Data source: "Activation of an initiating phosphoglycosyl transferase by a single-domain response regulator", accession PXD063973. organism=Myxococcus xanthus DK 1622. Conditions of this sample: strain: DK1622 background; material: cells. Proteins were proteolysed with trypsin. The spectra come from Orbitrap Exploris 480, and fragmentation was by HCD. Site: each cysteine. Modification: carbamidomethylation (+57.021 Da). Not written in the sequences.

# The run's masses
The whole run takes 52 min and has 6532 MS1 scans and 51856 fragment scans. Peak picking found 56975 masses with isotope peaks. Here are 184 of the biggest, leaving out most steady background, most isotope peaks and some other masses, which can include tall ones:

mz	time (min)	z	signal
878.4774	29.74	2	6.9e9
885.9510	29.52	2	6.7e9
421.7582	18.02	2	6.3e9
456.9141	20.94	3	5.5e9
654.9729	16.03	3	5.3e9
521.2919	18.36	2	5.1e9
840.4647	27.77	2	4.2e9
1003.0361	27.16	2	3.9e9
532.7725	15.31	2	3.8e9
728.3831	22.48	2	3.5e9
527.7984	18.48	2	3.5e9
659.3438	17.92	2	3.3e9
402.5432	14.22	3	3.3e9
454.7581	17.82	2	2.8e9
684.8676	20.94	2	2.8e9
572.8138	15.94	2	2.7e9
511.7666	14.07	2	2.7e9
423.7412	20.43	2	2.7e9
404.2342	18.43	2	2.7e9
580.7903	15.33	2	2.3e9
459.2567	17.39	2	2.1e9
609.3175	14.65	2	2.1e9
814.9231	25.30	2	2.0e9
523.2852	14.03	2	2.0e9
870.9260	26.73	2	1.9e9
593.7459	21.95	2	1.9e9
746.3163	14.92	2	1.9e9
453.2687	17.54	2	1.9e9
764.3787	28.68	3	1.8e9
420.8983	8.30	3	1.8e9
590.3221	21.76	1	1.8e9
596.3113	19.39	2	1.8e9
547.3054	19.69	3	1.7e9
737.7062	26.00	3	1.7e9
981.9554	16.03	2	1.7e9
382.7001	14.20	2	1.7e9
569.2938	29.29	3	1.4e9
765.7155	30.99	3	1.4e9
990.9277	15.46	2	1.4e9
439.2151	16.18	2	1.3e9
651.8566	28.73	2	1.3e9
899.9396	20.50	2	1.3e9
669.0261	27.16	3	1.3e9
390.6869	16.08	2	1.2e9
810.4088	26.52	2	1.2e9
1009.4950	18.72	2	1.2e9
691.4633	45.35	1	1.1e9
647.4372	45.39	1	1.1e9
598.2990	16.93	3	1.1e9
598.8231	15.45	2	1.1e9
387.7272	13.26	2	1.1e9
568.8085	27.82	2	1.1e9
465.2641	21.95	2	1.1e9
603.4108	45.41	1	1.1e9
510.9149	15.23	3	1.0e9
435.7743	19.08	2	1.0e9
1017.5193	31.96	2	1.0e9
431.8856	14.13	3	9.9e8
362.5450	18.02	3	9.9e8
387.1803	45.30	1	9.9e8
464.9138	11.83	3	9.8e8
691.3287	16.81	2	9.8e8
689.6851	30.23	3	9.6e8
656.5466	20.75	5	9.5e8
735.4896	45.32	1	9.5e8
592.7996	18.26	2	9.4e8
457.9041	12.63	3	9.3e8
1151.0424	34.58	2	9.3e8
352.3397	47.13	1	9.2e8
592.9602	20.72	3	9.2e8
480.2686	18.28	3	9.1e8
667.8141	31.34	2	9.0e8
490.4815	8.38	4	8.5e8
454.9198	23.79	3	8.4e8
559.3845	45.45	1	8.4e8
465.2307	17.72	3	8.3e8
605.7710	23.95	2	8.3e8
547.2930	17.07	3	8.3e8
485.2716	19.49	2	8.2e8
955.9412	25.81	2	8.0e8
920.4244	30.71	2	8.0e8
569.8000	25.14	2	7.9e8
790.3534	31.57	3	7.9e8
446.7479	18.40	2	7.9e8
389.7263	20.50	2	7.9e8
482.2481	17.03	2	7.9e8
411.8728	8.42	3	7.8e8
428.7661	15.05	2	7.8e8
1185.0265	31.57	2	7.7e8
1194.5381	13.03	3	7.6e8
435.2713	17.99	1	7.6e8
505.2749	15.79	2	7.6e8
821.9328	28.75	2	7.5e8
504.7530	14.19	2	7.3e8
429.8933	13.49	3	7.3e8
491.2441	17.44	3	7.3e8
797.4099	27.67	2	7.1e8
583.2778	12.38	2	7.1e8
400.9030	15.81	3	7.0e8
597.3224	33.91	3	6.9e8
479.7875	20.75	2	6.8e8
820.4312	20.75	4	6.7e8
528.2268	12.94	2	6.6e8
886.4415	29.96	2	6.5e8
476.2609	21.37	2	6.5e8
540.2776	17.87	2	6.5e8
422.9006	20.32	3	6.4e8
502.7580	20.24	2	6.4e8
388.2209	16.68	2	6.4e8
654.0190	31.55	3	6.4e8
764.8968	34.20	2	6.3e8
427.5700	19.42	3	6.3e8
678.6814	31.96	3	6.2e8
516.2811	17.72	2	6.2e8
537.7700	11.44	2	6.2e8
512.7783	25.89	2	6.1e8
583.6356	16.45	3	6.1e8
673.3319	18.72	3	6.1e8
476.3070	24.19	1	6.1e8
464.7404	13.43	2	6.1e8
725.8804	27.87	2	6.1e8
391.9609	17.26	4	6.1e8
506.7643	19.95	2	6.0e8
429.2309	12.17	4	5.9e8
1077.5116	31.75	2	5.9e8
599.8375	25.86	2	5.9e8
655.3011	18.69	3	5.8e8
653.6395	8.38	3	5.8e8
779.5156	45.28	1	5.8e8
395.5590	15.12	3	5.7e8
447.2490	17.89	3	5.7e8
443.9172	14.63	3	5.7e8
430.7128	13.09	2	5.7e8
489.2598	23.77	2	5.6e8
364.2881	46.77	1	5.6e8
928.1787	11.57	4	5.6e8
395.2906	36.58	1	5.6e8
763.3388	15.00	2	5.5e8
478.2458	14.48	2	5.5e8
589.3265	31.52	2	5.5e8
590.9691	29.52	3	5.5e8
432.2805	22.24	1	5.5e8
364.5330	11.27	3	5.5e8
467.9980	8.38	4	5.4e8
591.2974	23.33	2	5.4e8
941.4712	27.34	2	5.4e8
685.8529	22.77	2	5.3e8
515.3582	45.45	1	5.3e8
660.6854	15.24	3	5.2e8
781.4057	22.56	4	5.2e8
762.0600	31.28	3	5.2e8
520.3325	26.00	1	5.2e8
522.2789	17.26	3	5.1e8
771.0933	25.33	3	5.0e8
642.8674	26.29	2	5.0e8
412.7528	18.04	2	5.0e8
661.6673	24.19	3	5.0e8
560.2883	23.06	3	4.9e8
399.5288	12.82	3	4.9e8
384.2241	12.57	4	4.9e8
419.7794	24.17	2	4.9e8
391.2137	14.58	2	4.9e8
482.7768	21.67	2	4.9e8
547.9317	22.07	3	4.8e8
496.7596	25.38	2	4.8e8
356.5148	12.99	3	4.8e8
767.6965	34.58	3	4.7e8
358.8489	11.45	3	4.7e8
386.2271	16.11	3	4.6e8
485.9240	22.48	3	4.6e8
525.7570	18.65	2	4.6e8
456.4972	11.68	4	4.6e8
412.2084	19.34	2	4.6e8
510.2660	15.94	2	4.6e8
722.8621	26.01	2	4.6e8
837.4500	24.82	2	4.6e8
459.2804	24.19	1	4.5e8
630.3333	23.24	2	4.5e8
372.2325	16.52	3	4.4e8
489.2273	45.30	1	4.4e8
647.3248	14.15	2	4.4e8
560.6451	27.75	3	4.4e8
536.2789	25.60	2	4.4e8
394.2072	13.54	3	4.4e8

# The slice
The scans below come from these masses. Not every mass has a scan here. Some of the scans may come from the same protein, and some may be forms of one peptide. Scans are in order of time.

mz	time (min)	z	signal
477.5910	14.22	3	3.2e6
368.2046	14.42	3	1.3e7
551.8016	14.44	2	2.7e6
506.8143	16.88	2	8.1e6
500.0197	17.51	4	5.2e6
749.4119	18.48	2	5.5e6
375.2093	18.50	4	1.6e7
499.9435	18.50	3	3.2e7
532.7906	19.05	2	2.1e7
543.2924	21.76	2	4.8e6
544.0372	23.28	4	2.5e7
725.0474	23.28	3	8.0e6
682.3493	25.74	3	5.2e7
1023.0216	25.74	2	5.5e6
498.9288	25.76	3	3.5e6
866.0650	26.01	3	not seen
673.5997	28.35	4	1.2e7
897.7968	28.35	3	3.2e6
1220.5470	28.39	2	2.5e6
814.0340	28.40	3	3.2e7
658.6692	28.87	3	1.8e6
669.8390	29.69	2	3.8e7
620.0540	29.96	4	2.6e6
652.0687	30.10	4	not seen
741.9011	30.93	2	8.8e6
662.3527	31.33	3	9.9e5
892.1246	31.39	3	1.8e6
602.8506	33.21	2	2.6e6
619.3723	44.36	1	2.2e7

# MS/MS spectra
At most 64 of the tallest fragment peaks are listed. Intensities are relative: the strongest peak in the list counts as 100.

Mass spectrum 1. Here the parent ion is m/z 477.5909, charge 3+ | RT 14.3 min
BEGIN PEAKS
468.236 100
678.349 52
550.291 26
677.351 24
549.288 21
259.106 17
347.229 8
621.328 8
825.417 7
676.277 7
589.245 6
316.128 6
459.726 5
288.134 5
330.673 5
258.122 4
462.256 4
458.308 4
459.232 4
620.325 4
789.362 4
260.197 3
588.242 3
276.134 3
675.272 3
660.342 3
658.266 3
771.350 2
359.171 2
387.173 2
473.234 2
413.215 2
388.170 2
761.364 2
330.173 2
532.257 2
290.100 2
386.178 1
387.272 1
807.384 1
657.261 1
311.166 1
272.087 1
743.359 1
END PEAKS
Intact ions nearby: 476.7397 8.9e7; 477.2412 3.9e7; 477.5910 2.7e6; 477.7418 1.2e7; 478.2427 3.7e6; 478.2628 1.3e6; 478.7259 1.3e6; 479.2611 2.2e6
Best hit: DERKDESIAIVR
Match probability: 90%
Competing matches: none
From: oxoglutarate dehydrogenase (succinyl-transferring) (sucA, Q1CZK3)
Fragment ions:
387.173 → b6 2+
387.272 → y3
458.308 → y4
620.325 → b11-NH3 2+
Likely interfering peptide: QFGASDSLK (2+, m/z 476.74): y2 260.197, b2 276.134, y3 347.229, y4 462.256, y5 549.288, y7 677.351

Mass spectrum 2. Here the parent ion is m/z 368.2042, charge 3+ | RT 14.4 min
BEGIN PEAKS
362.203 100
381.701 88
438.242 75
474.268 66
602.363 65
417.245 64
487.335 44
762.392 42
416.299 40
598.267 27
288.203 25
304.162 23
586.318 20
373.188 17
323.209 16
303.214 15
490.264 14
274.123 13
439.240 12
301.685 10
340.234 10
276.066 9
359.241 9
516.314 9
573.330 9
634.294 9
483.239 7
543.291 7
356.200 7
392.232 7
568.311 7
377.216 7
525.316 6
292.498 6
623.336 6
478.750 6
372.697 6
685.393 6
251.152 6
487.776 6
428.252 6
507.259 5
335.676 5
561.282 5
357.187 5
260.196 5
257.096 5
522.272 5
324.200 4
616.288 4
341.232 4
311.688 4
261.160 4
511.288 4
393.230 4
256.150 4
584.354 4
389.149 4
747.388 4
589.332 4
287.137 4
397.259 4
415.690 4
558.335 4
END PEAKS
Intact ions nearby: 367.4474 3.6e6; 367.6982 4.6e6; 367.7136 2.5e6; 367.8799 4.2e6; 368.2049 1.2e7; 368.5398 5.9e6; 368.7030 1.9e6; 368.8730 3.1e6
Best hit: QVLCDALRK
Match probability: 99%
Competing matches: none
From: oxoglutarate dehydrogenase (succinyl-transferring) (sucA, Q1CZK3)
Fragment ions:
274.123 → int(LC)
276.066 → int(CD)
292.498 → y7 3+
301.685 → y5 2+
303.214 → y2
323.209 → b3-H2O
341.232 → int(ALR)
362.203 → p-H2O 3+
372.697 → y6-H2O 2+
373.188 → y6-NH3 2+
381.701 → y6 2+
389.149 → int(LCD)
416.299 → y3
438.242 → y7 2+
478.750 → b8 2+
483.239 → b4-H2O
487.335 → y4
487.776 → y8 2+
584.354 → y5-H2O
598.267 → b5-H2O
602.363 → y5
762.392 → y6
Likely interfering peptide: KLADTGVLER (3+, m/z 367.88): y2 304.162, y3 417.245, b4 428.252, y4 516.314, b6 586.318, b7 685.393

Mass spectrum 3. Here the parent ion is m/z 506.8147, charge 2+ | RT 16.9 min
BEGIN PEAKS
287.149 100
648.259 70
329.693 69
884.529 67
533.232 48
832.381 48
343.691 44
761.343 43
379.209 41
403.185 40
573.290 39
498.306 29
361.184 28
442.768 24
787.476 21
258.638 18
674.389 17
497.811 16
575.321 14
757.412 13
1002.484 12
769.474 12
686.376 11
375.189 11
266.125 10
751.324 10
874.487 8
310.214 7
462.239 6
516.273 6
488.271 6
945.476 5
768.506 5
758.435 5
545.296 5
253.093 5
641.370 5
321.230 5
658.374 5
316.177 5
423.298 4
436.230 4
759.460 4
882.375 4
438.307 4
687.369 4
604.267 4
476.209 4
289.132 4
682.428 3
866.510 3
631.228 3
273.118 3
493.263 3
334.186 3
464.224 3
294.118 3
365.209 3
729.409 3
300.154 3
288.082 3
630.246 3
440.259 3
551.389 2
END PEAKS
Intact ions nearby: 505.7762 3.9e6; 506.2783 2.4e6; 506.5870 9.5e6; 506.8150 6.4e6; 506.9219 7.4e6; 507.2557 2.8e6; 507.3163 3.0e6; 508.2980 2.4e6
Best hit: KPLVIMSPK
Match probability: 99%
Competing matches: none
From: oxoglutarate dehydrogenase (succinyl-transferring) (sucA, Q1CZK3)
Fragment ions:
310.214 → int(PLV)
321.230 → b3-H2O
423.298 → int(PLVI)
438.307 → b4
442.768 → y8 2+
462.239 → y4
497.811 → p-H2O 2+
498.306 → p-NH3 2+
551.389 → b5
575.321 → y5
641.370 → int(PLVIMS)
674.389 → y6
682.428 → b6
769.474 → b7
787.476 → y7
866.510 → b8
884.529 → y8
Likely interfering peptide: HGAHLGIALDGDADR (3+, m/z 506.59): b3 266.125, y3 361.184, b4 403.185, y4 476.209, y5 533.232, b6 573.290, y6 648.259, b7 686.376, b8 757.412, y7 761.343, y8 832.381, y10 1002.484

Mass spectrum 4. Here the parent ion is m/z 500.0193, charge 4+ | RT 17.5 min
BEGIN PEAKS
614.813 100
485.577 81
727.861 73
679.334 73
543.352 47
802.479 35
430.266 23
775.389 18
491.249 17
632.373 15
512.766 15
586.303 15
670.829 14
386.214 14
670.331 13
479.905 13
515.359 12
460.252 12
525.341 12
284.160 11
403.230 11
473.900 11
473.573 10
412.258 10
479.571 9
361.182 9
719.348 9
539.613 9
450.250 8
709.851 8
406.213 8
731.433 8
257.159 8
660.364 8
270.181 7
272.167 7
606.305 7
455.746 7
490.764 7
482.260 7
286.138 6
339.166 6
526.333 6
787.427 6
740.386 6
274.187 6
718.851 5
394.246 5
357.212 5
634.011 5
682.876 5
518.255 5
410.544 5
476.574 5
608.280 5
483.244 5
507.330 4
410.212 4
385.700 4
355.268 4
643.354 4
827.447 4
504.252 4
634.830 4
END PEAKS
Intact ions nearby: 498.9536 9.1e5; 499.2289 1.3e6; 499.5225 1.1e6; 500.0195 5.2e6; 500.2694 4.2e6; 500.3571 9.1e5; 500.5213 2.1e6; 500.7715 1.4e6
Best hit: KLSTLPEGFNVHRDVER
Match probability: 99%
Competing matches: none
From: oxoglutarate dehydrogenase (succinyl-transferring) (sucA, Q1CZK3)
Fragment ions:
403.230 → y3
406.213 → y6 2+
410.212 → y10 3+
410.544 → y10 3+ 13C
412.258 → b4-H2O
430.266 → b4
455.746 → y7 2+
485.577 → y12 3+
504.252 → y8-NH3 2+
512.766 → y8 2+
515.359 → a5
518.255 → y4
525.341 → b5-H2O
543.352 → b5
586.303 → y9 2+
606.305 → y10-NH3 2+
614.813 → y10 2+
670.331 → y11-H2O 2+
670.829 → y11-H2O 2+ 13C
679.334 → y11 2+
718.851 → y12-H2O 2+
719.348 → y12-NH3 2+
727.861 → y12 2+

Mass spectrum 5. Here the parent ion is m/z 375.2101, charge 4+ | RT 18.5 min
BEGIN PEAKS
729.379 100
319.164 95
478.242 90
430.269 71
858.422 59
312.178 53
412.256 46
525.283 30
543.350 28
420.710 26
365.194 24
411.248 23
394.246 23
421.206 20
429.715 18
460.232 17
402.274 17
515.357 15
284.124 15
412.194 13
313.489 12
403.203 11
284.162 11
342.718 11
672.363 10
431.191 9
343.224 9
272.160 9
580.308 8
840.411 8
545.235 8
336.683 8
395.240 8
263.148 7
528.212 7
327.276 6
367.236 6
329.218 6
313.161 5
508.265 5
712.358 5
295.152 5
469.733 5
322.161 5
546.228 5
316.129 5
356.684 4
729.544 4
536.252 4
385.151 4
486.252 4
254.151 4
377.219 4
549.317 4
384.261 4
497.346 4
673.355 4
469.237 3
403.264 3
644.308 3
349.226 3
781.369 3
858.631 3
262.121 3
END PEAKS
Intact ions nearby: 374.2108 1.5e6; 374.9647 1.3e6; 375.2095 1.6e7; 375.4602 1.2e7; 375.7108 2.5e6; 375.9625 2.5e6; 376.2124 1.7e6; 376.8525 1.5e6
Relative to scan 4, the neutral mass is about 499.24 Da lighter. Recurring here: scan 4's b4 and b5. Moved by the same mass, divided by the ion's charge: scan 4's y8 2+ to 263.148 (y4 2+ here), y9 2+ to 336.683 (y5 2+ here), y10 2+ to 365.194 (y6 2+ here), y11 2+ to 429.715 (y7 2+ here), y12 2+ to 478.242 (y8 2+ here).
Best hit: KLSTLPEGFNVHR
Match probability: 99%
Competing matches: none
From: oxoglutarate dehydrogenase (succinyl-transferring) (sucA, Q1CZK3)
Fragment ions:
262.121 → int(FN)
263.148 → y4 2+
284.124 → int(PEG)
295.152 → y2-NH3
312.178 → y2
319.164 → y8 3+
329.218 → b3
336.683 → y5 2+
356.684 → y6-NH3 2+
365.194 → y6 2+
402.274 → a4
411.248 → y3
412.256 → b4-H2O
420.710 → y7-H2O 2+
421.206 → y7-NH3 2+
429.715 → y7 2+
430.269 → b4
431.191 → int(PEGF)
469.237 → y8-H2O 2+
469.733 → y8-NH3 2+
478.242 → y8 2+
508.265 → y4-NH3
515.357 → a5
543.350 → b5
545.235 → int(PEGFN)
644.308 → int(PEGFNV)
672.363 → y5
712.358 → y6-NH3
729.379 → y6
840.411 → y7-H2O
858.422 → y7

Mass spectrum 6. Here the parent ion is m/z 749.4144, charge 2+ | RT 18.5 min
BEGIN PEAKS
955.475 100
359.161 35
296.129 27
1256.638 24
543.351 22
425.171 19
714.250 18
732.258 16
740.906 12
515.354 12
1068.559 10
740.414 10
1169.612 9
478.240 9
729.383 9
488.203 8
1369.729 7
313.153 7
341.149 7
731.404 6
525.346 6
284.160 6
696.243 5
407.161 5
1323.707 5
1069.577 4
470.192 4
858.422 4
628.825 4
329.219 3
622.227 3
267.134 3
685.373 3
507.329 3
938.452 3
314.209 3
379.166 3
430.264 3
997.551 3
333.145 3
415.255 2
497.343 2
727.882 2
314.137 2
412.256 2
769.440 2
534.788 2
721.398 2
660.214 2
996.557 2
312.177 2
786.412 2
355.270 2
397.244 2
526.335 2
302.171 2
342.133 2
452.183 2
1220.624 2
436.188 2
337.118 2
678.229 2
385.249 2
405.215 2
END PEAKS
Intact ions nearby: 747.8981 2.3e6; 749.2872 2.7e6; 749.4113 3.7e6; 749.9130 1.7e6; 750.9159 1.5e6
The same neutral mass as scan 5, at another charge and at about the same time. The peaks in common include scan 5's b3, b4, b5, y2, y6, y7 and y8 2+.
Best hit: KLSTLPEGFNVHR
Match probability: 99%
Competing matches: none
From: oxoglutarate dehydrogenase (succinyl-transferring) (sucA, Q1CZK3)
Fragment ions:
284.160 → int(LST-H2O)
302.171 → int(LST)
312.177 → y2
329.219 → b3
412.256 → b4-H2O
415.255 → int(LSTL)
430.264 → b4
478.240 → y8 2+
515.354 → a5
525.346 → b5-H2O
534.788 → y9 2+
543.351 → b5
628.825 → y11 2+
685.373 → y12 2+
729.383 → y6
740.414 → p-H2O 2+
740.906 → p-NH3 2+
769.440 → b7
858.422 → y7
938.452 → y8-NH3
955.475 → y8
1068.559 → y9
1069.577 → b10-H2O
1169.612 → y10
1256.638 → y11
1323.707 → b12
1369.729 → y12

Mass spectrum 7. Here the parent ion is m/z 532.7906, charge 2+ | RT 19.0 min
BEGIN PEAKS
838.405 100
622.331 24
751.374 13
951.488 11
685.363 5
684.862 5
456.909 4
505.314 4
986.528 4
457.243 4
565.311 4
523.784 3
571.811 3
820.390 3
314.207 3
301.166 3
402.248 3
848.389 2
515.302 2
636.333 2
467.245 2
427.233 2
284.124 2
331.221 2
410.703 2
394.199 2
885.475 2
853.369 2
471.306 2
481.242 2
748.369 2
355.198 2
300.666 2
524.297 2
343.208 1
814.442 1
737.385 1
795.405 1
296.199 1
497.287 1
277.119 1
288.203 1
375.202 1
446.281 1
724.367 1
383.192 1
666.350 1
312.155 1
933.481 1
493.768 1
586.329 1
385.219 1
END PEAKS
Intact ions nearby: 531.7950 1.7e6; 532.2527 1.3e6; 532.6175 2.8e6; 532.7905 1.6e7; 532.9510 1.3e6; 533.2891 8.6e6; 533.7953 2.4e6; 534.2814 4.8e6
Best hit: LLSEGYNIR
Match probability: 99%
Competing matches: none
From: oxoglutarate dehydrogenase (succinyl-transferring) (sucA, Q1CZK3)
Fragment ions:
288.203 → y2
296.199 → b3-H2O
314.207 → b3
385.219 → y3-NH3
402.248 → y3
410.703 → y7-H2O 2+
467.245 → y8-H2O 2+
523.784 → p-H2O 2+
565.311 → y4
622.331 → y5
751.374 → y6
820.390 → y7-H2O
838.405 → y7
933.481 → y8-H2O
951.488 → y8

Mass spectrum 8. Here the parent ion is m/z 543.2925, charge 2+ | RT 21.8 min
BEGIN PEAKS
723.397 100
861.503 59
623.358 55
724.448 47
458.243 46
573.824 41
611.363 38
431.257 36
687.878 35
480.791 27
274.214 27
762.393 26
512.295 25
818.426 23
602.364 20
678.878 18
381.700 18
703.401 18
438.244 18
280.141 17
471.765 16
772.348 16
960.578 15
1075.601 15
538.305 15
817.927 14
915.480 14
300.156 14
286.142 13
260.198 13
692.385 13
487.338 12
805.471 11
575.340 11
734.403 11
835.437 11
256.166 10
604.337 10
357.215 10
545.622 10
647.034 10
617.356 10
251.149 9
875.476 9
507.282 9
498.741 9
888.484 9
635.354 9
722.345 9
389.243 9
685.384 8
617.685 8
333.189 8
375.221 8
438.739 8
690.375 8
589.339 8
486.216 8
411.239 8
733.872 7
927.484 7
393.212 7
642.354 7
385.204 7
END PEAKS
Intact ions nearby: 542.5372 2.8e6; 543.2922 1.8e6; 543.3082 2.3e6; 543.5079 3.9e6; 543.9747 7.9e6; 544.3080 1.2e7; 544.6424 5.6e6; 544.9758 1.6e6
Against scan 2, the neutral mass is about 17.02 Da lighter. Recurring here: scan 2's y4, y5, y6, y6 2+ and y7 2+.
Best hit: [-17.0265]-QVLCDALRK
Match probability: 90%
Competing matches: none
From: oxoglutarate dehydrogenase (succinyl-transferring) (sucA, Q1CZK3)
Fragment ions:
381.700 → y6 2+
438.244 → y7 2+
487.338 → y4
602.364 → y5
762.393 → y6
875.476 → y7
Likely interfering peptide: ALAEVADVHLVTHVR (3+, m/z 543.97): b3 256.166, y4 512.295, y5 611.363, y6 724.448, y7 861.503, y8 960.578, y9 1075.601

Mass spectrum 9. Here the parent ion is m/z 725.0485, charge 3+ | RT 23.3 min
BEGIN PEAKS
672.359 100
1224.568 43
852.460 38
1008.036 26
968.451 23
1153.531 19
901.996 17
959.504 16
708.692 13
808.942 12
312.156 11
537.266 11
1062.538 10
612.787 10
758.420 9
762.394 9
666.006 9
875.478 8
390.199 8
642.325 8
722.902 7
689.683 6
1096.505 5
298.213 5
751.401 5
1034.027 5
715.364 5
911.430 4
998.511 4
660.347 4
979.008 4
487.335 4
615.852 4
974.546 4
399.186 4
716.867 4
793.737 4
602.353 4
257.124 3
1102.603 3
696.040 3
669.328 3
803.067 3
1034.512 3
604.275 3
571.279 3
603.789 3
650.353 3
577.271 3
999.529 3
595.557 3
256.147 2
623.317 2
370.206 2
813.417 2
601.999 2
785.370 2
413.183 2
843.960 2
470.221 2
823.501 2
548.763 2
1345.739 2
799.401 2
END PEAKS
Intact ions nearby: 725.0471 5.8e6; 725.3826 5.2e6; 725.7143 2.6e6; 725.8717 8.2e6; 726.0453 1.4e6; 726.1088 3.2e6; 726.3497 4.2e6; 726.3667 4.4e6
Relative to scan 8, the neutral mass is about 1087.55 Da heavier. Shared peaks include scan 8's y4, y6 and y7.
Best hit: SAPDVSTAVDKQVLCDALRK
Match probability: 99%
Competing matches: none
From: oxoglutarate dehydrogenase (succinyl-transferring) (sucA, Q1CZK3)
Fragment ions:
312.156 → int(PDV)
399.186 → int(PDVS)
470.221 → b5
487.335 → y4
615.852 → y10 2+
672.359 → y18 3+
696.040 → y19 3+
722.902 → y12 2+
758.420 → y13 2+
762.394 → y6
808.942 → y14 2+
852.460 → y15 2+
875.478 → y7
901.996 → y16 2+
959.504 → y17 2+
974.546 → y8
999.529 → y18-NH3 2+
1008.036 → y18 2+
1102.603 → y9
1345.739 → y11

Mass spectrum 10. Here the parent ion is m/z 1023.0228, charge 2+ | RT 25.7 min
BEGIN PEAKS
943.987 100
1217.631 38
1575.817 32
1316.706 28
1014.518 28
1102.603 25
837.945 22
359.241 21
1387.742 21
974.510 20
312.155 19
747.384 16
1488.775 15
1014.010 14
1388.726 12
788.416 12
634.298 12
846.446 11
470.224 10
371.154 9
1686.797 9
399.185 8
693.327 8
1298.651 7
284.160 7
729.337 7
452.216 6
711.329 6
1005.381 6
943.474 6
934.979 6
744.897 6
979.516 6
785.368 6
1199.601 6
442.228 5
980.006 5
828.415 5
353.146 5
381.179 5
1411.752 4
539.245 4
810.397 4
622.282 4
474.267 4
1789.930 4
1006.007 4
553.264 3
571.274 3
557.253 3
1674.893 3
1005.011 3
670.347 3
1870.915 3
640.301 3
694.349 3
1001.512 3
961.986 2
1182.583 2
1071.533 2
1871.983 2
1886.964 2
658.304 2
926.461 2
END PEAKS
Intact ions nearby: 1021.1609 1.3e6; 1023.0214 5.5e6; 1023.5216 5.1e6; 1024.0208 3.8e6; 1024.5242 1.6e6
Compared with scan 9, the neutral mass is about 128.09 Da lighter. Shared peaks include that scan's b5. Shifted by that mass: scan 9's y4 to 359.241 (y3 here), y6 to 634.298 (y5 here), y7 to 747.384 (y6 here), y8 to 846.446 (y7 here), y9 to 974.510 (y8 here).
Best hit: SAPDVSTAVDKQVLCDALR
Match probability: 99%
Competing matches: none
From: oxoglutarate dehydrogenase (succinyl-transferring) (sucA, Q1CZK3)
Fragment ions:
312.155 → int(PDV)
353.146 → b4-H2O
359.241 → y3
371.154 → b4
399.185 → int(PDVS)
442.228 → a5
452.216 → b5-H2O
470.224 → b5
474.267 → y4
539.245 → b6-H2O
557.253 → b6
571.274 → int(PDVSTA)
634.298 → y5
640.301 → b7-H2O
658.304 → b7
711.329 → b8-H2O
729.337 → b8
744.897 → y13 2+
747.384 → y6
788.416 → y14 2+
810.397 → b9-H2O
828.415 → b9
837.945 → y15 2+
846.446 → y7
934.979 → y17-H2O 2+
943.987 → y17 2+
974.510 → y8
979.516 → y18 2+
1014.010 → p-H2O 2+
1014.518 → p-NH3 2+
1071.533 → b11
1102.603 → y9
1182.583 → b12-NH3
1199.601 → b12
1217.631 → y10
1298.651 → b13
1316.706 → y11
1387.742 → y12
1411.752 → b14
1488.775 → y13
1575.817 → y14
1674.893 → y15
1686.797 → b16
1789.930 → y16
1870.915 → b18
1886.964 → y17

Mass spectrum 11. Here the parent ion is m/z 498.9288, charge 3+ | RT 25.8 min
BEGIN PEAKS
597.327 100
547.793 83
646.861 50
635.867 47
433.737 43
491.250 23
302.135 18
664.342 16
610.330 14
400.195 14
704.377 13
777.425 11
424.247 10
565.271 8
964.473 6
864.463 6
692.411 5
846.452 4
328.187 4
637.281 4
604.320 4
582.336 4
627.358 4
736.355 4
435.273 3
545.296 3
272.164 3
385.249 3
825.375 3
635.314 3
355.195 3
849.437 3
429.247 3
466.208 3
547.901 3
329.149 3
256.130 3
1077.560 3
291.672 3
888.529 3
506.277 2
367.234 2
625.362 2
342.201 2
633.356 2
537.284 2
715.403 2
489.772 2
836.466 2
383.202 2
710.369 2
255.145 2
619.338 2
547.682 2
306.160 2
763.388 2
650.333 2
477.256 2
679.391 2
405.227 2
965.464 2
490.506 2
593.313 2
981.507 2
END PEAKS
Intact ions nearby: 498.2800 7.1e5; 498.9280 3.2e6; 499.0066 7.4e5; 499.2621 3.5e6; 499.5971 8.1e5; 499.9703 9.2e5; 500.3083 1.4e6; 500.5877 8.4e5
Best hit: SDVVIDLVCYRR
Match probability: 99%
Competing matches: none
From: oxoglutarate dehydrogenase (succinyl-transferring) (sucA, Q1CZK3)
Fragment ions:
302.135 → b3
328.187 → int(VID)
342.201 → int(IDL)
433.737 → y6 2+
477.256 → y3-NH3
491.250 → y7 2+
547.793 → y8 2+
597.327 → y9 2+
646.861 → y10 2+
704.377 → y11 2+
736.355 → y5-NH3
849.437 → y6-NH3
964.473 → y7-NH3
1077.560 → y8-NH3

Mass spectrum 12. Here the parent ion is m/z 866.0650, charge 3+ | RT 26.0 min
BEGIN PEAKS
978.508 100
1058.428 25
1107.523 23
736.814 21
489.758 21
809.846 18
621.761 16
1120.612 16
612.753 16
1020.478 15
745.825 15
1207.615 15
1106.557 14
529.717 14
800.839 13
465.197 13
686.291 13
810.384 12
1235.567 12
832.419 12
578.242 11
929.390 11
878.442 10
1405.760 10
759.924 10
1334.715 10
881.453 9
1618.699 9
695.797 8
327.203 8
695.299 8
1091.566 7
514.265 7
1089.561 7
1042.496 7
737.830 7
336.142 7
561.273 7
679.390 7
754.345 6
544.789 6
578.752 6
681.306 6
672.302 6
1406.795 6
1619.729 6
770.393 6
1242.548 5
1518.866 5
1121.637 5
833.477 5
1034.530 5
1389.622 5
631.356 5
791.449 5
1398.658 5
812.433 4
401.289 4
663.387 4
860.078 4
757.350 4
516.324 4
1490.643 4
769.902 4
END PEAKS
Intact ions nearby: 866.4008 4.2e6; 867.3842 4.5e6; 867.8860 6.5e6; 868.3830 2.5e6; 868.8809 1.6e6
Best hit: RYGHNEGDEPSFTQPAMYDIIR
Match probability: 99%
Competing matches: none
From: oxoglutarate dehydrogenase (succinyl-transferring) (sucA, Q1CZK3)
Fragment ions:
401.289 → y3
465.197 → b8 2+
489.758 → y8 2+
516.324 → y4
529.717 → b9 2+
544.789 → y9-H2O 2+
578.242 → b10 2+
612.753 → b11-H2O 2+
621.761 → b11 2+
679.390 → y5
686.291 → b12-H2O 2+
695.299 → b12 2+
695.797 → b12 2+ 13C
736.814 → b13-H2O 2+
745.825 → b13 2+
757.350 → b6
769.902 → y13 2+
800.839 → b14-H2O 2+
809.846 → b14 2+
860.078 → p-H2O 3+
881.453 → y7
929.390 → b8
978.508 → y8
1058.428 → b9
1089.561 → y9-NH3
1106.557 → y9
1207.615 → y10
1490.643 → b13
1618.699 → b14

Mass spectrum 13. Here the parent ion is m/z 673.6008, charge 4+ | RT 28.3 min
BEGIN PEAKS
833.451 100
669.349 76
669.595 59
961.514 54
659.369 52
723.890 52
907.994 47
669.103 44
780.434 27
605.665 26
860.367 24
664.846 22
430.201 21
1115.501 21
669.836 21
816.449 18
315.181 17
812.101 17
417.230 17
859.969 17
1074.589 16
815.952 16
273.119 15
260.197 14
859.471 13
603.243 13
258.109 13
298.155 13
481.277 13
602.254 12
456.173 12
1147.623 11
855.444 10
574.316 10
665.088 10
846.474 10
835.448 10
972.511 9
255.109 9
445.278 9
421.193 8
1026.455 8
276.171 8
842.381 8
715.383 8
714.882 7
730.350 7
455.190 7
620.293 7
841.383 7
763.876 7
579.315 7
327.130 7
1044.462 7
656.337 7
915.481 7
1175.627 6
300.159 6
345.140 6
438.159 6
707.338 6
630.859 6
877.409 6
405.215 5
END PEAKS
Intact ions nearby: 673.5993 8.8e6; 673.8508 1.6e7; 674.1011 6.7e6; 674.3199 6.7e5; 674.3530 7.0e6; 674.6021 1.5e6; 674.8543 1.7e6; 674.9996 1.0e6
Best hit: QESQFKEPSALEGLWKPYQGGALK
Match probability: 99%
Competing matches: none
From: oxoglutarate dehydrogenase (succinyl-transferring) (sucA, Q1CZK3)
Fragment ions:
258.109 → b2
260.197 → y2
276.171 → int(FK)
315.181 → int(WK)
327.130 → b3-H2O
345.140 → b3
405.215 → int(FKE)
417.230 → y8 2+
430.201 → b7-H2O 2+
445.278 → y5
455.190 → b4-H2O
456.173 → b4-NH3
481.277 → y9 2+
574.316 → y10 2+
602.254 → b5-H2O
603.243 → b5-NH3
605.665 → y17 3+
630.859 → y11 2+
659.369 → y12 2+
669.103 → p-H2O 4+
669.349 → p-NH3 4+
669.595 → p-NH3 4+ 13C
707.338 → b13-H2O 2+
714.882 → y13-H2O 2+
715.383 → y13-NH3 2+
723.890 → y13 2+
730.350 → b6-H2O
763.876 → b14-H2O 2+
780.434 → y14 2+
812.101 → y22 3+
815.952 → y15 2+
816.449 → y15 2+ 13C
833.451 → y8
859.471 → y16 2+
859.969 → y16 2+ 13C
877.409 → b7
907.994 → y17 2+
972.511 → y18 2+
1044.462 → b9-NH3
1115.501 → b10-NH3
1147.623 → y10

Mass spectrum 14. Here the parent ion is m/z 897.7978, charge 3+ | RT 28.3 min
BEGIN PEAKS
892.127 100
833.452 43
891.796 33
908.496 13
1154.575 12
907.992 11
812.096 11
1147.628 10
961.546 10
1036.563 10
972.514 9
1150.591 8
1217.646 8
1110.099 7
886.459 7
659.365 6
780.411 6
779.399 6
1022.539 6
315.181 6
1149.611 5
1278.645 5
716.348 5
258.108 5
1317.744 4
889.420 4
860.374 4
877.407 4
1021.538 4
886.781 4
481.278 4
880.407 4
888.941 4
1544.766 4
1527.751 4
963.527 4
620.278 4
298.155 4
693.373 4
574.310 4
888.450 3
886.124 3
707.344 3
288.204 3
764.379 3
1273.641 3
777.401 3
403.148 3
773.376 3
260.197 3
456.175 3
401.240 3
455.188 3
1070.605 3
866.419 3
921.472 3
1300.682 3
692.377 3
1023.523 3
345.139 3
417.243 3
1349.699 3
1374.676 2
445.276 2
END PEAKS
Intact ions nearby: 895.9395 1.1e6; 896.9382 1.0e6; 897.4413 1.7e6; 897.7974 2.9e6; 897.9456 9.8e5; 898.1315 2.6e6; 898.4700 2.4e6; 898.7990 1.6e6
The same neutral mass as scan 13, at another charge and at about the same time. The peaks in common include that scan's y8, y9 2+, y10, y10 2+, y12 2+, y17 2+, y18 2+ and y22 3+.
Best hit: QESQFKEPSALEGLWKPYQGGALK
Match probability: 99%
Competing matches: none
From: oxoglutarate dehydrogenase (succinyl-transferring) (sucA, Q1CZK3)
Fragment ions:
258.108 → b2
260.197 → y2
315.181 → int(WK)
345.139 → b3
445.276 → y5
455.188 → b4-H2O
456.175 → b4-NH3
481.278 → y9 2+
574.310 → y10 2+
659.365 → y12 2+
707.344 → b13-H2O 2+
716.348 → b13 2+
764.379 → b14-NH3 2+
812.096 → y22 3+
833.452 → y8
860.374 → b7-NH3
877.407 → b7
891.796 → p-H2O 3+
892.127 → p-NH3 3+
907.992 → y17 2+
908.496 → y17 2+ 13C
961.546 → y9
972.514 → y18 2+
1036.563 → y19 2+
1110.099 → y20 2+
1147.628 → y10
1217.646 → y22 2+
1273.641 → y23-NH3 2+
1317.744 → y12
1527.751 → b14-NH3
1544.766 → b14

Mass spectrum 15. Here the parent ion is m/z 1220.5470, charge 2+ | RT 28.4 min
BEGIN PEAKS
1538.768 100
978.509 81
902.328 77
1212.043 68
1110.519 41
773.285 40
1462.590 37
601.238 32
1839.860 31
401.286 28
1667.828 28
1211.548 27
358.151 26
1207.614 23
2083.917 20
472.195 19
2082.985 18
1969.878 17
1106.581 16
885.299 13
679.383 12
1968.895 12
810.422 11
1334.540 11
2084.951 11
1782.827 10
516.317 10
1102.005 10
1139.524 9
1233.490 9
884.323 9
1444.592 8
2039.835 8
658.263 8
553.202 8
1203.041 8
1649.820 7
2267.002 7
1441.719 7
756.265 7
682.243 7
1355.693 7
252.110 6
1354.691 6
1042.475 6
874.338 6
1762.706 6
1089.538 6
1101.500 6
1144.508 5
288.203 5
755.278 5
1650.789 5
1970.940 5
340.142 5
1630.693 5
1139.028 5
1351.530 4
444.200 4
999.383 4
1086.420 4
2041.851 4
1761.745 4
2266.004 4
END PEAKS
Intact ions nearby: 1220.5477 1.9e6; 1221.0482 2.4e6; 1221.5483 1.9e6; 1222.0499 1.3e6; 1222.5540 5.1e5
Compared with scan 12, the neutral mass is about 156.09 Da lighter. The peaks in common include that scan's y3, y4, y5, y8, y9 and y10. Shifted by that mass: scan 12's b8 to 773.285 (b7 here), b9 to 902.328 (b8 here), b13 to 1334.540 (b12 here), b14 to 1462.590 (b13 here).
Best hit: YGHNEGDEPSFTQPAMYDIIR
Match probability: 99%
Competing matches: none
From: oxoglutarate dehydrogenase (succinyl-transferring) (sucA, Q1CZK3)
Fragment ions:
252.110 → int(HN)
288.203 → y2
340.142 → b3-H2O
358.151 → b3
401.286 → y3
444.200 → a4
472.195 → b4
516.317 → y4
601.238 → b5
658.263 → b6
679.383 → y5
755.278 → b7-H2O
756.265 → b7-NH3
773.285 → b7
810.422 → y6
874.338 → a8
884.323 → b8-H2O
885.299 → b8-NH3
902.328 → b8
978.509 → y8
999.383 → b9
1086.420 → b10
1089.538 → y9-NH3
1101.500 → y19-H2O 2+
1102.005 → y19-NH3 2+
1106.581 → y9
1110.519 → y19 2+
1139.028 → y20 2+
1139.524 → y20 2+ 13C
1207.614 → y10
1211.548 → p-H2O 2+
1212.043 → p-NH3 2+
1233.490 → b11
1334.540 → b12
1354.691 → y11
1355.693 → y11 13C
1441.719 → y12
1444.592 → b13-H2O
1462.590 → b13
1538.768 → y13
1630.693 → b15
1649.820 → y14-H2O
1650.789 → y14-NH3
1667.828 → y14
1761.745 → b16
1782.827 → y15
1839.860 → y16
1968.895 → y17
2039.835 → b18
2082.985 → y18
2266.004 → b20
2267.002 → b20 13C

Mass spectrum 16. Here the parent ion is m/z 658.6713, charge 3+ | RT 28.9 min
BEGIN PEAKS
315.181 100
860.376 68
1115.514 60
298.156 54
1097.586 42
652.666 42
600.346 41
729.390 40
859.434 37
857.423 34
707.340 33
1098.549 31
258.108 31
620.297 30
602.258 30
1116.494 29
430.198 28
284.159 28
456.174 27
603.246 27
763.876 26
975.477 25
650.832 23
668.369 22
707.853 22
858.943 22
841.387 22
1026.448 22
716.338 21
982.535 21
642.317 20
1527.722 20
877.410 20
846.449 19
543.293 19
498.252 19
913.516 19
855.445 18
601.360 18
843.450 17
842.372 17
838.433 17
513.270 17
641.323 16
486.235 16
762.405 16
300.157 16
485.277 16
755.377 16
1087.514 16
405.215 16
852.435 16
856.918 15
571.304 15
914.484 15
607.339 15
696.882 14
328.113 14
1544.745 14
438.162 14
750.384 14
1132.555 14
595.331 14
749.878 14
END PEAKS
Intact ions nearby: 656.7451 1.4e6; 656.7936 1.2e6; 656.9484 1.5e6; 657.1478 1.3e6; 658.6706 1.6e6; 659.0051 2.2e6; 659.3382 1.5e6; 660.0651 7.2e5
Compared with scan 14, this peptide measures about 717.38 Da lighter. Shared peaks include scan 14's b2, b7, b13 2+ and b14. Moved by the same mass, divided by the ion's charge: scan 14's y22 2+ to 858.943 (y15 2+ here).
Best hit: QESQFKEPSALEGLWKP
Match probability: 90%
Competing matches: none
From: oxoglutarate dehydrogenase (succinyl-transferring) (sucA, Q1CZK3)
Fragment ions:
258.108 → b2
315.181 → int(WK)
328.113 → b3-NH3
405.215 → int(FKE)
430.198 → b7-H2O 2+
456.174 → b4-NH3
486.235 → int(EGLW)
498.252 → int(PSALE)
600.346 → y5
602.258 → b5-H2O
603.246 → b5-NH3
652.666 → p-H2O 3+
707.340 → b13-H2O 2+
716.338 → b13 2+
729.390 → y6
763.876 → b14-H2O 2+
856.918 → b15-H2O 2+
857.423 → b15-NH3 2+
858.943 → y15 2+
860.376 → b7-NH3
877.410 → b7
913.516 → y8
914.484 → y16-H2O 2+
982.535 → y9-H2O
1097.586 → y10
1115.514 → b10-NH3
1527.722 → b14-NH3
1544.745 → b14

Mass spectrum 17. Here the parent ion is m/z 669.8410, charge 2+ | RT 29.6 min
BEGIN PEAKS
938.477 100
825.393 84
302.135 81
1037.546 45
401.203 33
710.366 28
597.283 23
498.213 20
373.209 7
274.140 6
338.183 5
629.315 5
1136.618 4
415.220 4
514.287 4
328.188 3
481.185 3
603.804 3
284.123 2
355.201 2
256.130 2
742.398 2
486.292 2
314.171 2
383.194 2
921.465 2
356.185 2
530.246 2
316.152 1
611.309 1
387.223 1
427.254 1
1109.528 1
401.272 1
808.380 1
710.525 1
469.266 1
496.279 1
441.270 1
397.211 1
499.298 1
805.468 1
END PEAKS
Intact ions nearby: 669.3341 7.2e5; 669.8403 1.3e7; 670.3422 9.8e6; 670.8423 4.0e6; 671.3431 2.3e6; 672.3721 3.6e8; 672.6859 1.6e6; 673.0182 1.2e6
Best hit: SDVVIDLVCYR
Match probability: 99%
Competing matches: none
From: oxoglutarate dehydrogenase (succinyl-transferring) (sucA, Q1CZK3)
Fragment ions:
274.140 → a3
284.123 → b3-H2O
302.135 → b3
314.171 → int(DVV)
328.188 → int(VID)
338.183 → y2
373.209 → a4
383.194 → b4-H2O
401.203 → b4
427.254 → int(DVVI)
441.270 → int(VIDL)
481.185 → y3-NH3
486.292 → a5
496.279 → b5-H2O
498.213 → y3
514.287 → b5
597.283 → y4
611.309 → b6-H2O
629.315 → b6
710.366 → y5
742.398 → b7
825.393 → y6
938.477 → y7
1037.546 → y8
1136.618 → y9

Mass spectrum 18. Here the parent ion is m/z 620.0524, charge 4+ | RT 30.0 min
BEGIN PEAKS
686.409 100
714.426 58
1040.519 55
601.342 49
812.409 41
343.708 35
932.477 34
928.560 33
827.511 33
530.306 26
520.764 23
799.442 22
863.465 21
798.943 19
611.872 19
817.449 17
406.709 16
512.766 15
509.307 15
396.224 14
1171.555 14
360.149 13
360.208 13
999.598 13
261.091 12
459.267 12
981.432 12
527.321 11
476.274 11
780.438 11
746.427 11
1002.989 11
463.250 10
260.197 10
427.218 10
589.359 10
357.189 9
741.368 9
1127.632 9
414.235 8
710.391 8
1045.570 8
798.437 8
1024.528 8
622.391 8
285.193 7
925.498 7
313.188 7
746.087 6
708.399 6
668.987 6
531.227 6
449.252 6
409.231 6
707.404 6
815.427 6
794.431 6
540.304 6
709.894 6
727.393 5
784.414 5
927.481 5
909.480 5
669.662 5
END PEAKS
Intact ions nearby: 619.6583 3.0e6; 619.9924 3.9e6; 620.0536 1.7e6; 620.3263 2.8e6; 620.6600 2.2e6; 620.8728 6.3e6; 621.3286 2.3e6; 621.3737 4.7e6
Best hit: MLDIPVFHVNGDDPEACVHIAK
Match probability: 60%
Competing matches: none
From: oxoglutarate dehydrogenase (succinyl-transferring) (sucA, Q1CZK3), if the peptide is right
Fragment ions:
512.766 → y9 2+
668.987 → y18 3+
727.393 → y6
798.437 → y7
927.481 → y8
1002.989 → y18 2+
1024.528 → y9

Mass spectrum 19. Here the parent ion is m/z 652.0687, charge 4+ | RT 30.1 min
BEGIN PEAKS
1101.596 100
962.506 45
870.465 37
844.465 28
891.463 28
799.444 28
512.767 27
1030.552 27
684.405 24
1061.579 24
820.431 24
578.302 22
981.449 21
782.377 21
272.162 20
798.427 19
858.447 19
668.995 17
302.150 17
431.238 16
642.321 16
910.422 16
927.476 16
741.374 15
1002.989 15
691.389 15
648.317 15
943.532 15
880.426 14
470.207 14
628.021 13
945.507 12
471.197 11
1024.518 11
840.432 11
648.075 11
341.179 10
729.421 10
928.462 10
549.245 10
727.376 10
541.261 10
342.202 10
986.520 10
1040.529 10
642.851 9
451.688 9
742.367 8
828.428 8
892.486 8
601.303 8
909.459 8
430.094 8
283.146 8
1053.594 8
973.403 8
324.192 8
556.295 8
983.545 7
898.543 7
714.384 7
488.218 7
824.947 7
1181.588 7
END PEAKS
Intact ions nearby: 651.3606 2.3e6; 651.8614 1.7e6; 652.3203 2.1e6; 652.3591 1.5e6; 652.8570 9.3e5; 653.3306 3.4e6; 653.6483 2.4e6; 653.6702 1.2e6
Best hit: QMLDIPVFHVNGDDPEACVHIAK
Match probability: 60%
Competing matches: none
From: oxoglutarate dehydrogenase (succinyl-transferring) (sucA, Q1CZK3), if the peptide is right
Fragment ions:
470.207 → b4-H2O
471.197 → b4-NH3
488.218 → b4
512.767 → y9 2+
601.303 → b5
668.995 → y18 3+
782.377 → b14-H2O 2+
798.427 → y7
909.459 → y8-H2O
927.476 → y8
1002.989 → y18 2+
1024.518 → y9

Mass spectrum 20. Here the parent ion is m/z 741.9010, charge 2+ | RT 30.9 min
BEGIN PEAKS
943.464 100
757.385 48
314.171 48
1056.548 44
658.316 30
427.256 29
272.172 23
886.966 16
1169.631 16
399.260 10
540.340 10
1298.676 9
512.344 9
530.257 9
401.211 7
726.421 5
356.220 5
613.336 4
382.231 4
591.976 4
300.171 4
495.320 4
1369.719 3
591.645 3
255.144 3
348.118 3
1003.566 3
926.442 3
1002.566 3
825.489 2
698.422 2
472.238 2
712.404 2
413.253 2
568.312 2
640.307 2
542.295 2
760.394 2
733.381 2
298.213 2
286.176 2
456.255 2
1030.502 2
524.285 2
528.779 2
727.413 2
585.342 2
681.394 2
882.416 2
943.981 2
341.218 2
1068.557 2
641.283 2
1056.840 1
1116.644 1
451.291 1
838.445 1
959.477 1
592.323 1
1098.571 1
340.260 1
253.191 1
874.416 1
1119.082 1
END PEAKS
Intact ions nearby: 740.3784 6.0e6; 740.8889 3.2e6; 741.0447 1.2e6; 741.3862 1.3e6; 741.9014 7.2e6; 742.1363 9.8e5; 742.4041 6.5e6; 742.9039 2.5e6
Best hit: LAELLWVQEEPR
Match probability: 99%
Competing matches: none
From: oxoglutarate dehydrogenase (succinyl-transferring) (sucA, Q1CZK3)
Fragment ions:
255.144 → y2-NH3
272.172 → y2
286.176 → a3
300.171 → int(LW)
314.171 → b3
356.220 → int(ELL)
399.260 → a4
401.211 → y3
413.253 → int(LLW)
427.256 → b4
472.238 → y7 2+
512.344 → a5
528.779 → y8 2+
530.257 → y4
540.340 → b5
542.295 → int(ELLW)
640.307 → y5-H2O
641.283 → y5-NH3
658.316 → y5
698.422 → a6
726.421 → b6
757.385 → y6
825.489 → b7
926.442 → y7-NH3
943.464 → y7
1056.548 → y8
1169.631 → y9
1298.676 → y10
1369.719 → y11

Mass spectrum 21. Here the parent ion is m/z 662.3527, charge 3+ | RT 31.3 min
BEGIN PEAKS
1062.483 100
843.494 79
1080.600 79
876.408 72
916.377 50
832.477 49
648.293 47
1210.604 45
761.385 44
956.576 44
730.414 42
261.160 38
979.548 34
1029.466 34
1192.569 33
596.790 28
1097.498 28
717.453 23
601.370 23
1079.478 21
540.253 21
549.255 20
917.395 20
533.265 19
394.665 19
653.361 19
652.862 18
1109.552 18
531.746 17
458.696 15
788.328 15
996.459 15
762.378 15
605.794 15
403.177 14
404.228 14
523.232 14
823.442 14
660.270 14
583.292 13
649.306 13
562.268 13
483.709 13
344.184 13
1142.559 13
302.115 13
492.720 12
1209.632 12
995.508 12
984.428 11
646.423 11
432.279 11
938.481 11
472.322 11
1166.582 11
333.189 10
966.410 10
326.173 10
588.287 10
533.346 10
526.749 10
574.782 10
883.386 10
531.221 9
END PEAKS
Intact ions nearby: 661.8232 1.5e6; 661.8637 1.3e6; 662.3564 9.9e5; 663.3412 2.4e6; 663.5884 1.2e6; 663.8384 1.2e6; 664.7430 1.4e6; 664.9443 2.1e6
Best hit: THEYEQQLIIEEAILR
Match probability: 99%
Competing matches: none
From: oxoglutarate dehydrogenase (succinyl-transferring) (sucA, Q1CZK3)
Fragment ions:
394.665 → b6 2+
458.696 → b7 2+
472.322 → y4
531.221 → b4
601.370 → y5
660.270 → b5
730.414 → y6
788.328 → b6
843.494 → y7
916.377 → b7
956.576 → y8
1029.466 → b8
1142.559 → b9
Likely interfering peptide: FLWDIDEATGR (2+, m/z 661.82): b2 261.160, y3 333.189, y4 404.228, y5 533.265, b4 562.268, y6 648.293, y7 761.385, y8 876.408, y9 1062.483

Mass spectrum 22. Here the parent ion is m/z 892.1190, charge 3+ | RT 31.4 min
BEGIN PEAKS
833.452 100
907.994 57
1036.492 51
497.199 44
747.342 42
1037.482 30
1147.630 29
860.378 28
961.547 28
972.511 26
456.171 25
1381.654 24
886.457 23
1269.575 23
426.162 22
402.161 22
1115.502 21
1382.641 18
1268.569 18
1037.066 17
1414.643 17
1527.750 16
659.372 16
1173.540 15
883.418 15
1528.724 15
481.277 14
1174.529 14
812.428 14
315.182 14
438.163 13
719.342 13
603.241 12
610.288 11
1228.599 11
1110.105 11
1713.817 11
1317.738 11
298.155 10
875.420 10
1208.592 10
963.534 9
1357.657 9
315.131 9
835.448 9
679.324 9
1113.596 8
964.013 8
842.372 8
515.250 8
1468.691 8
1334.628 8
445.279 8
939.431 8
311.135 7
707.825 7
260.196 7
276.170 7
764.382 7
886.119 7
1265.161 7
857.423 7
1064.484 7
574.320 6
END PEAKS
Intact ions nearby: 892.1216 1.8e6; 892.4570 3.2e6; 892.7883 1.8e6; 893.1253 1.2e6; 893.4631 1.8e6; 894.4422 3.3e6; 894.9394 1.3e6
Compared with scan 14, the neutral mass is about 17.04 Da lighter. The peaks in common include that scan's y9 2+, y10, y10 2+, y12, y12 2+, y17 2+, y18 2+ and y20 2+. Shifted by that mass, divided by the ion's charge: that scan's b7 to 860.378, b13 2+ to 707.825, b14 to 1527.750.
Best hit: [-17.0265]-QESQFKEPSALEGLWKPYQGGALK
Match probability: 99%
Competing matches: none
From: oxoglutarate dehydrogenase (succinyl-transferring) (sucA, Q1CZK3)
Fragment ions:
260.196 → y2
276.170 → int(FK)
315.182 → int(WK)
438.163 → b4-H2O
445.279 → y5
456.171 → b4
481.277 → y9 2+
574.320 → y10 2+
603.241 → b5
659.372 → y12 2+
679.324 → b12 2+
707.825 → b13 2+
764.382 → b14 2+
833.452 → y8
842.372 → b7-H2O
857.423 → b15 2+
860.378 → b7
886.119 → p-H2O 3+
886.457 → p-NH3 3+
907.994 → y17 2+
939.431 → b8-H2O
961.547 → y9
964.013 → y18-NH3 2+
972.511 → y18 2+
1110.105 → y20 2+
1115.502 → b10
1147.630 → y10
1228.599 → b11
1317.738 → y12
1414.643 → b13
1527.750 → b14
1713.817 → b15

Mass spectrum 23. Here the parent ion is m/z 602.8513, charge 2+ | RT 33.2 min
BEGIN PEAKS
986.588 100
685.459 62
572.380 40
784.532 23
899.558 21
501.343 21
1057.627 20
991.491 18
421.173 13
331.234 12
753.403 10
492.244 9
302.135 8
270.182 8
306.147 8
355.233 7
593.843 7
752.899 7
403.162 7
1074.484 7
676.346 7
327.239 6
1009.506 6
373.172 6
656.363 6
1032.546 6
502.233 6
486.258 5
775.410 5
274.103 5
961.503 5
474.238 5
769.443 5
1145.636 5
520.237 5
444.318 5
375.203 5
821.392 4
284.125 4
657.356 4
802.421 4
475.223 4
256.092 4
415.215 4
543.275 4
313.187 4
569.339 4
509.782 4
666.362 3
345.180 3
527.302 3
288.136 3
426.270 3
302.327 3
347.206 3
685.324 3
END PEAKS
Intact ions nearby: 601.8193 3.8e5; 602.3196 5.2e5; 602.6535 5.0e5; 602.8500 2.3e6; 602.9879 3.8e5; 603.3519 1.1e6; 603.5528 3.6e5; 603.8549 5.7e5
Best hit: FASDVLAGLIAK
Match probability: 99%
Competing matches: none
From: oxoglutarate dehydrogenase (succinyl-transferring) (sucA, Q1CZK3)
Fragment ions:
256.092 → int(ASD-H2O)
274.103 → int(ASD)
284.125 → int(SDV-H2O)
288.136 → b3-H2O
302.135 → int(SDV)
306.147 → b3
331.234 → y3
355.233 → int(LAGL)
373.172 → int(ASDV)
403.162 → b4-H2O
421.173 → b4
444.318 → y4
492.244 → a5
501.343 → y5
502.233 → b5-H2O
520.237 → b5
572.380 → y6
593.843 → p-H2O 2+
685.459 → y7
784.532 → y8
899.558 → y9
986.588 → y10
1057.627 → y11

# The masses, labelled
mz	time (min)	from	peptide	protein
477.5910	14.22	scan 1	DERKDESIAIVR	sucA
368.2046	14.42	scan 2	QVLCDALRK	sucA
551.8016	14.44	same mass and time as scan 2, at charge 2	QVLCDALRK	sucA
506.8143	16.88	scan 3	KPLVIMSPK	sucA
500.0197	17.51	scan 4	KLSTLPEGFNVHRDVER	sucA
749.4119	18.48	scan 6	KLSTLPEGFNVHR	sucA
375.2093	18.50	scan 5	KLSTLPEGFNVHR	sucA
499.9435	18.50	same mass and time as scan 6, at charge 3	KLSTLPEGFNVHR	sucA
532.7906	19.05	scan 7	LLSEGYNIR	sucA
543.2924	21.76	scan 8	[-17.0265]-QVLCDALRK	sucA
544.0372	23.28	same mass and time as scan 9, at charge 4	SAPDVSTAVDKQVLCDALRK	sucA
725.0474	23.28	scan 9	SAPDVSTAVDKQVLCDALRK	sucA
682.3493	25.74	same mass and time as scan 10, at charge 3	SAPDVSTAVDKQVLCDALR	sucA
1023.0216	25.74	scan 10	SAPDVSTAVDKQVLCDALR	sucA
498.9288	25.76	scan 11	SDVVIDLVCYRR	sucA
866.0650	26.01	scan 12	RYGHNEGDEPSFTQPAMYDIIR	sucA
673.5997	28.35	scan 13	QESQFKEPSALEGLWKPYQGGALK	sucA
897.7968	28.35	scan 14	QESQFKEPSALEGLWKPYQGGALK	sucA
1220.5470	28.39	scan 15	YGHNEGDEPSFTQPAMYDIIR	sucA
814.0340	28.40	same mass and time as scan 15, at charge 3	YGHNEGDEPSFTQPAMYDIIR	sucA
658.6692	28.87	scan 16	QESQFKEPSALEGLWKP	sucA
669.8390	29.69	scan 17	SDVVIDLVCYR	sucA
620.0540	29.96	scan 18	MLDIPVFHVNGDDPEACVHIAK (uncertain)	sucA, if the peptide is right
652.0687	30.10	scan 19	QMLDIPVFHVNGDDPEACVHIAK (uncertain)	sucA, if the peptide is right
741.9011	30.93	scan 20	LAELLWVQEEPR	sucA
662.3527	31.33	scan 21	THEYEQQLIIEEAILR	sucA
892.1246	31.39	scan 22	[-17.0265]-QESQFKEPSALEGLWKPYQGGALK	sucA
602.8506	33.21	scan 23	FASDVLAGLIAK	sucA
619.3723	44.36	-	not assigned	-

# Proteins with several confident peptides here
- Scans 1, 2, 3, 4, 5, 6, 7, 8, 9, 10, 11, 12, 13, 14, 15, 16, 17, 20, 21, 22 and 23: 17 peptides of oxoglutarate dehydrogenase (succinyl-transferring) (sucA, Q1CZK3). These scans cover residues 462-494, 538-597, 625-633, 794-802, 854-865, 872-883, 887-898 and 942-957 of its 963 residues. Scans 18 and 19 may belong here too.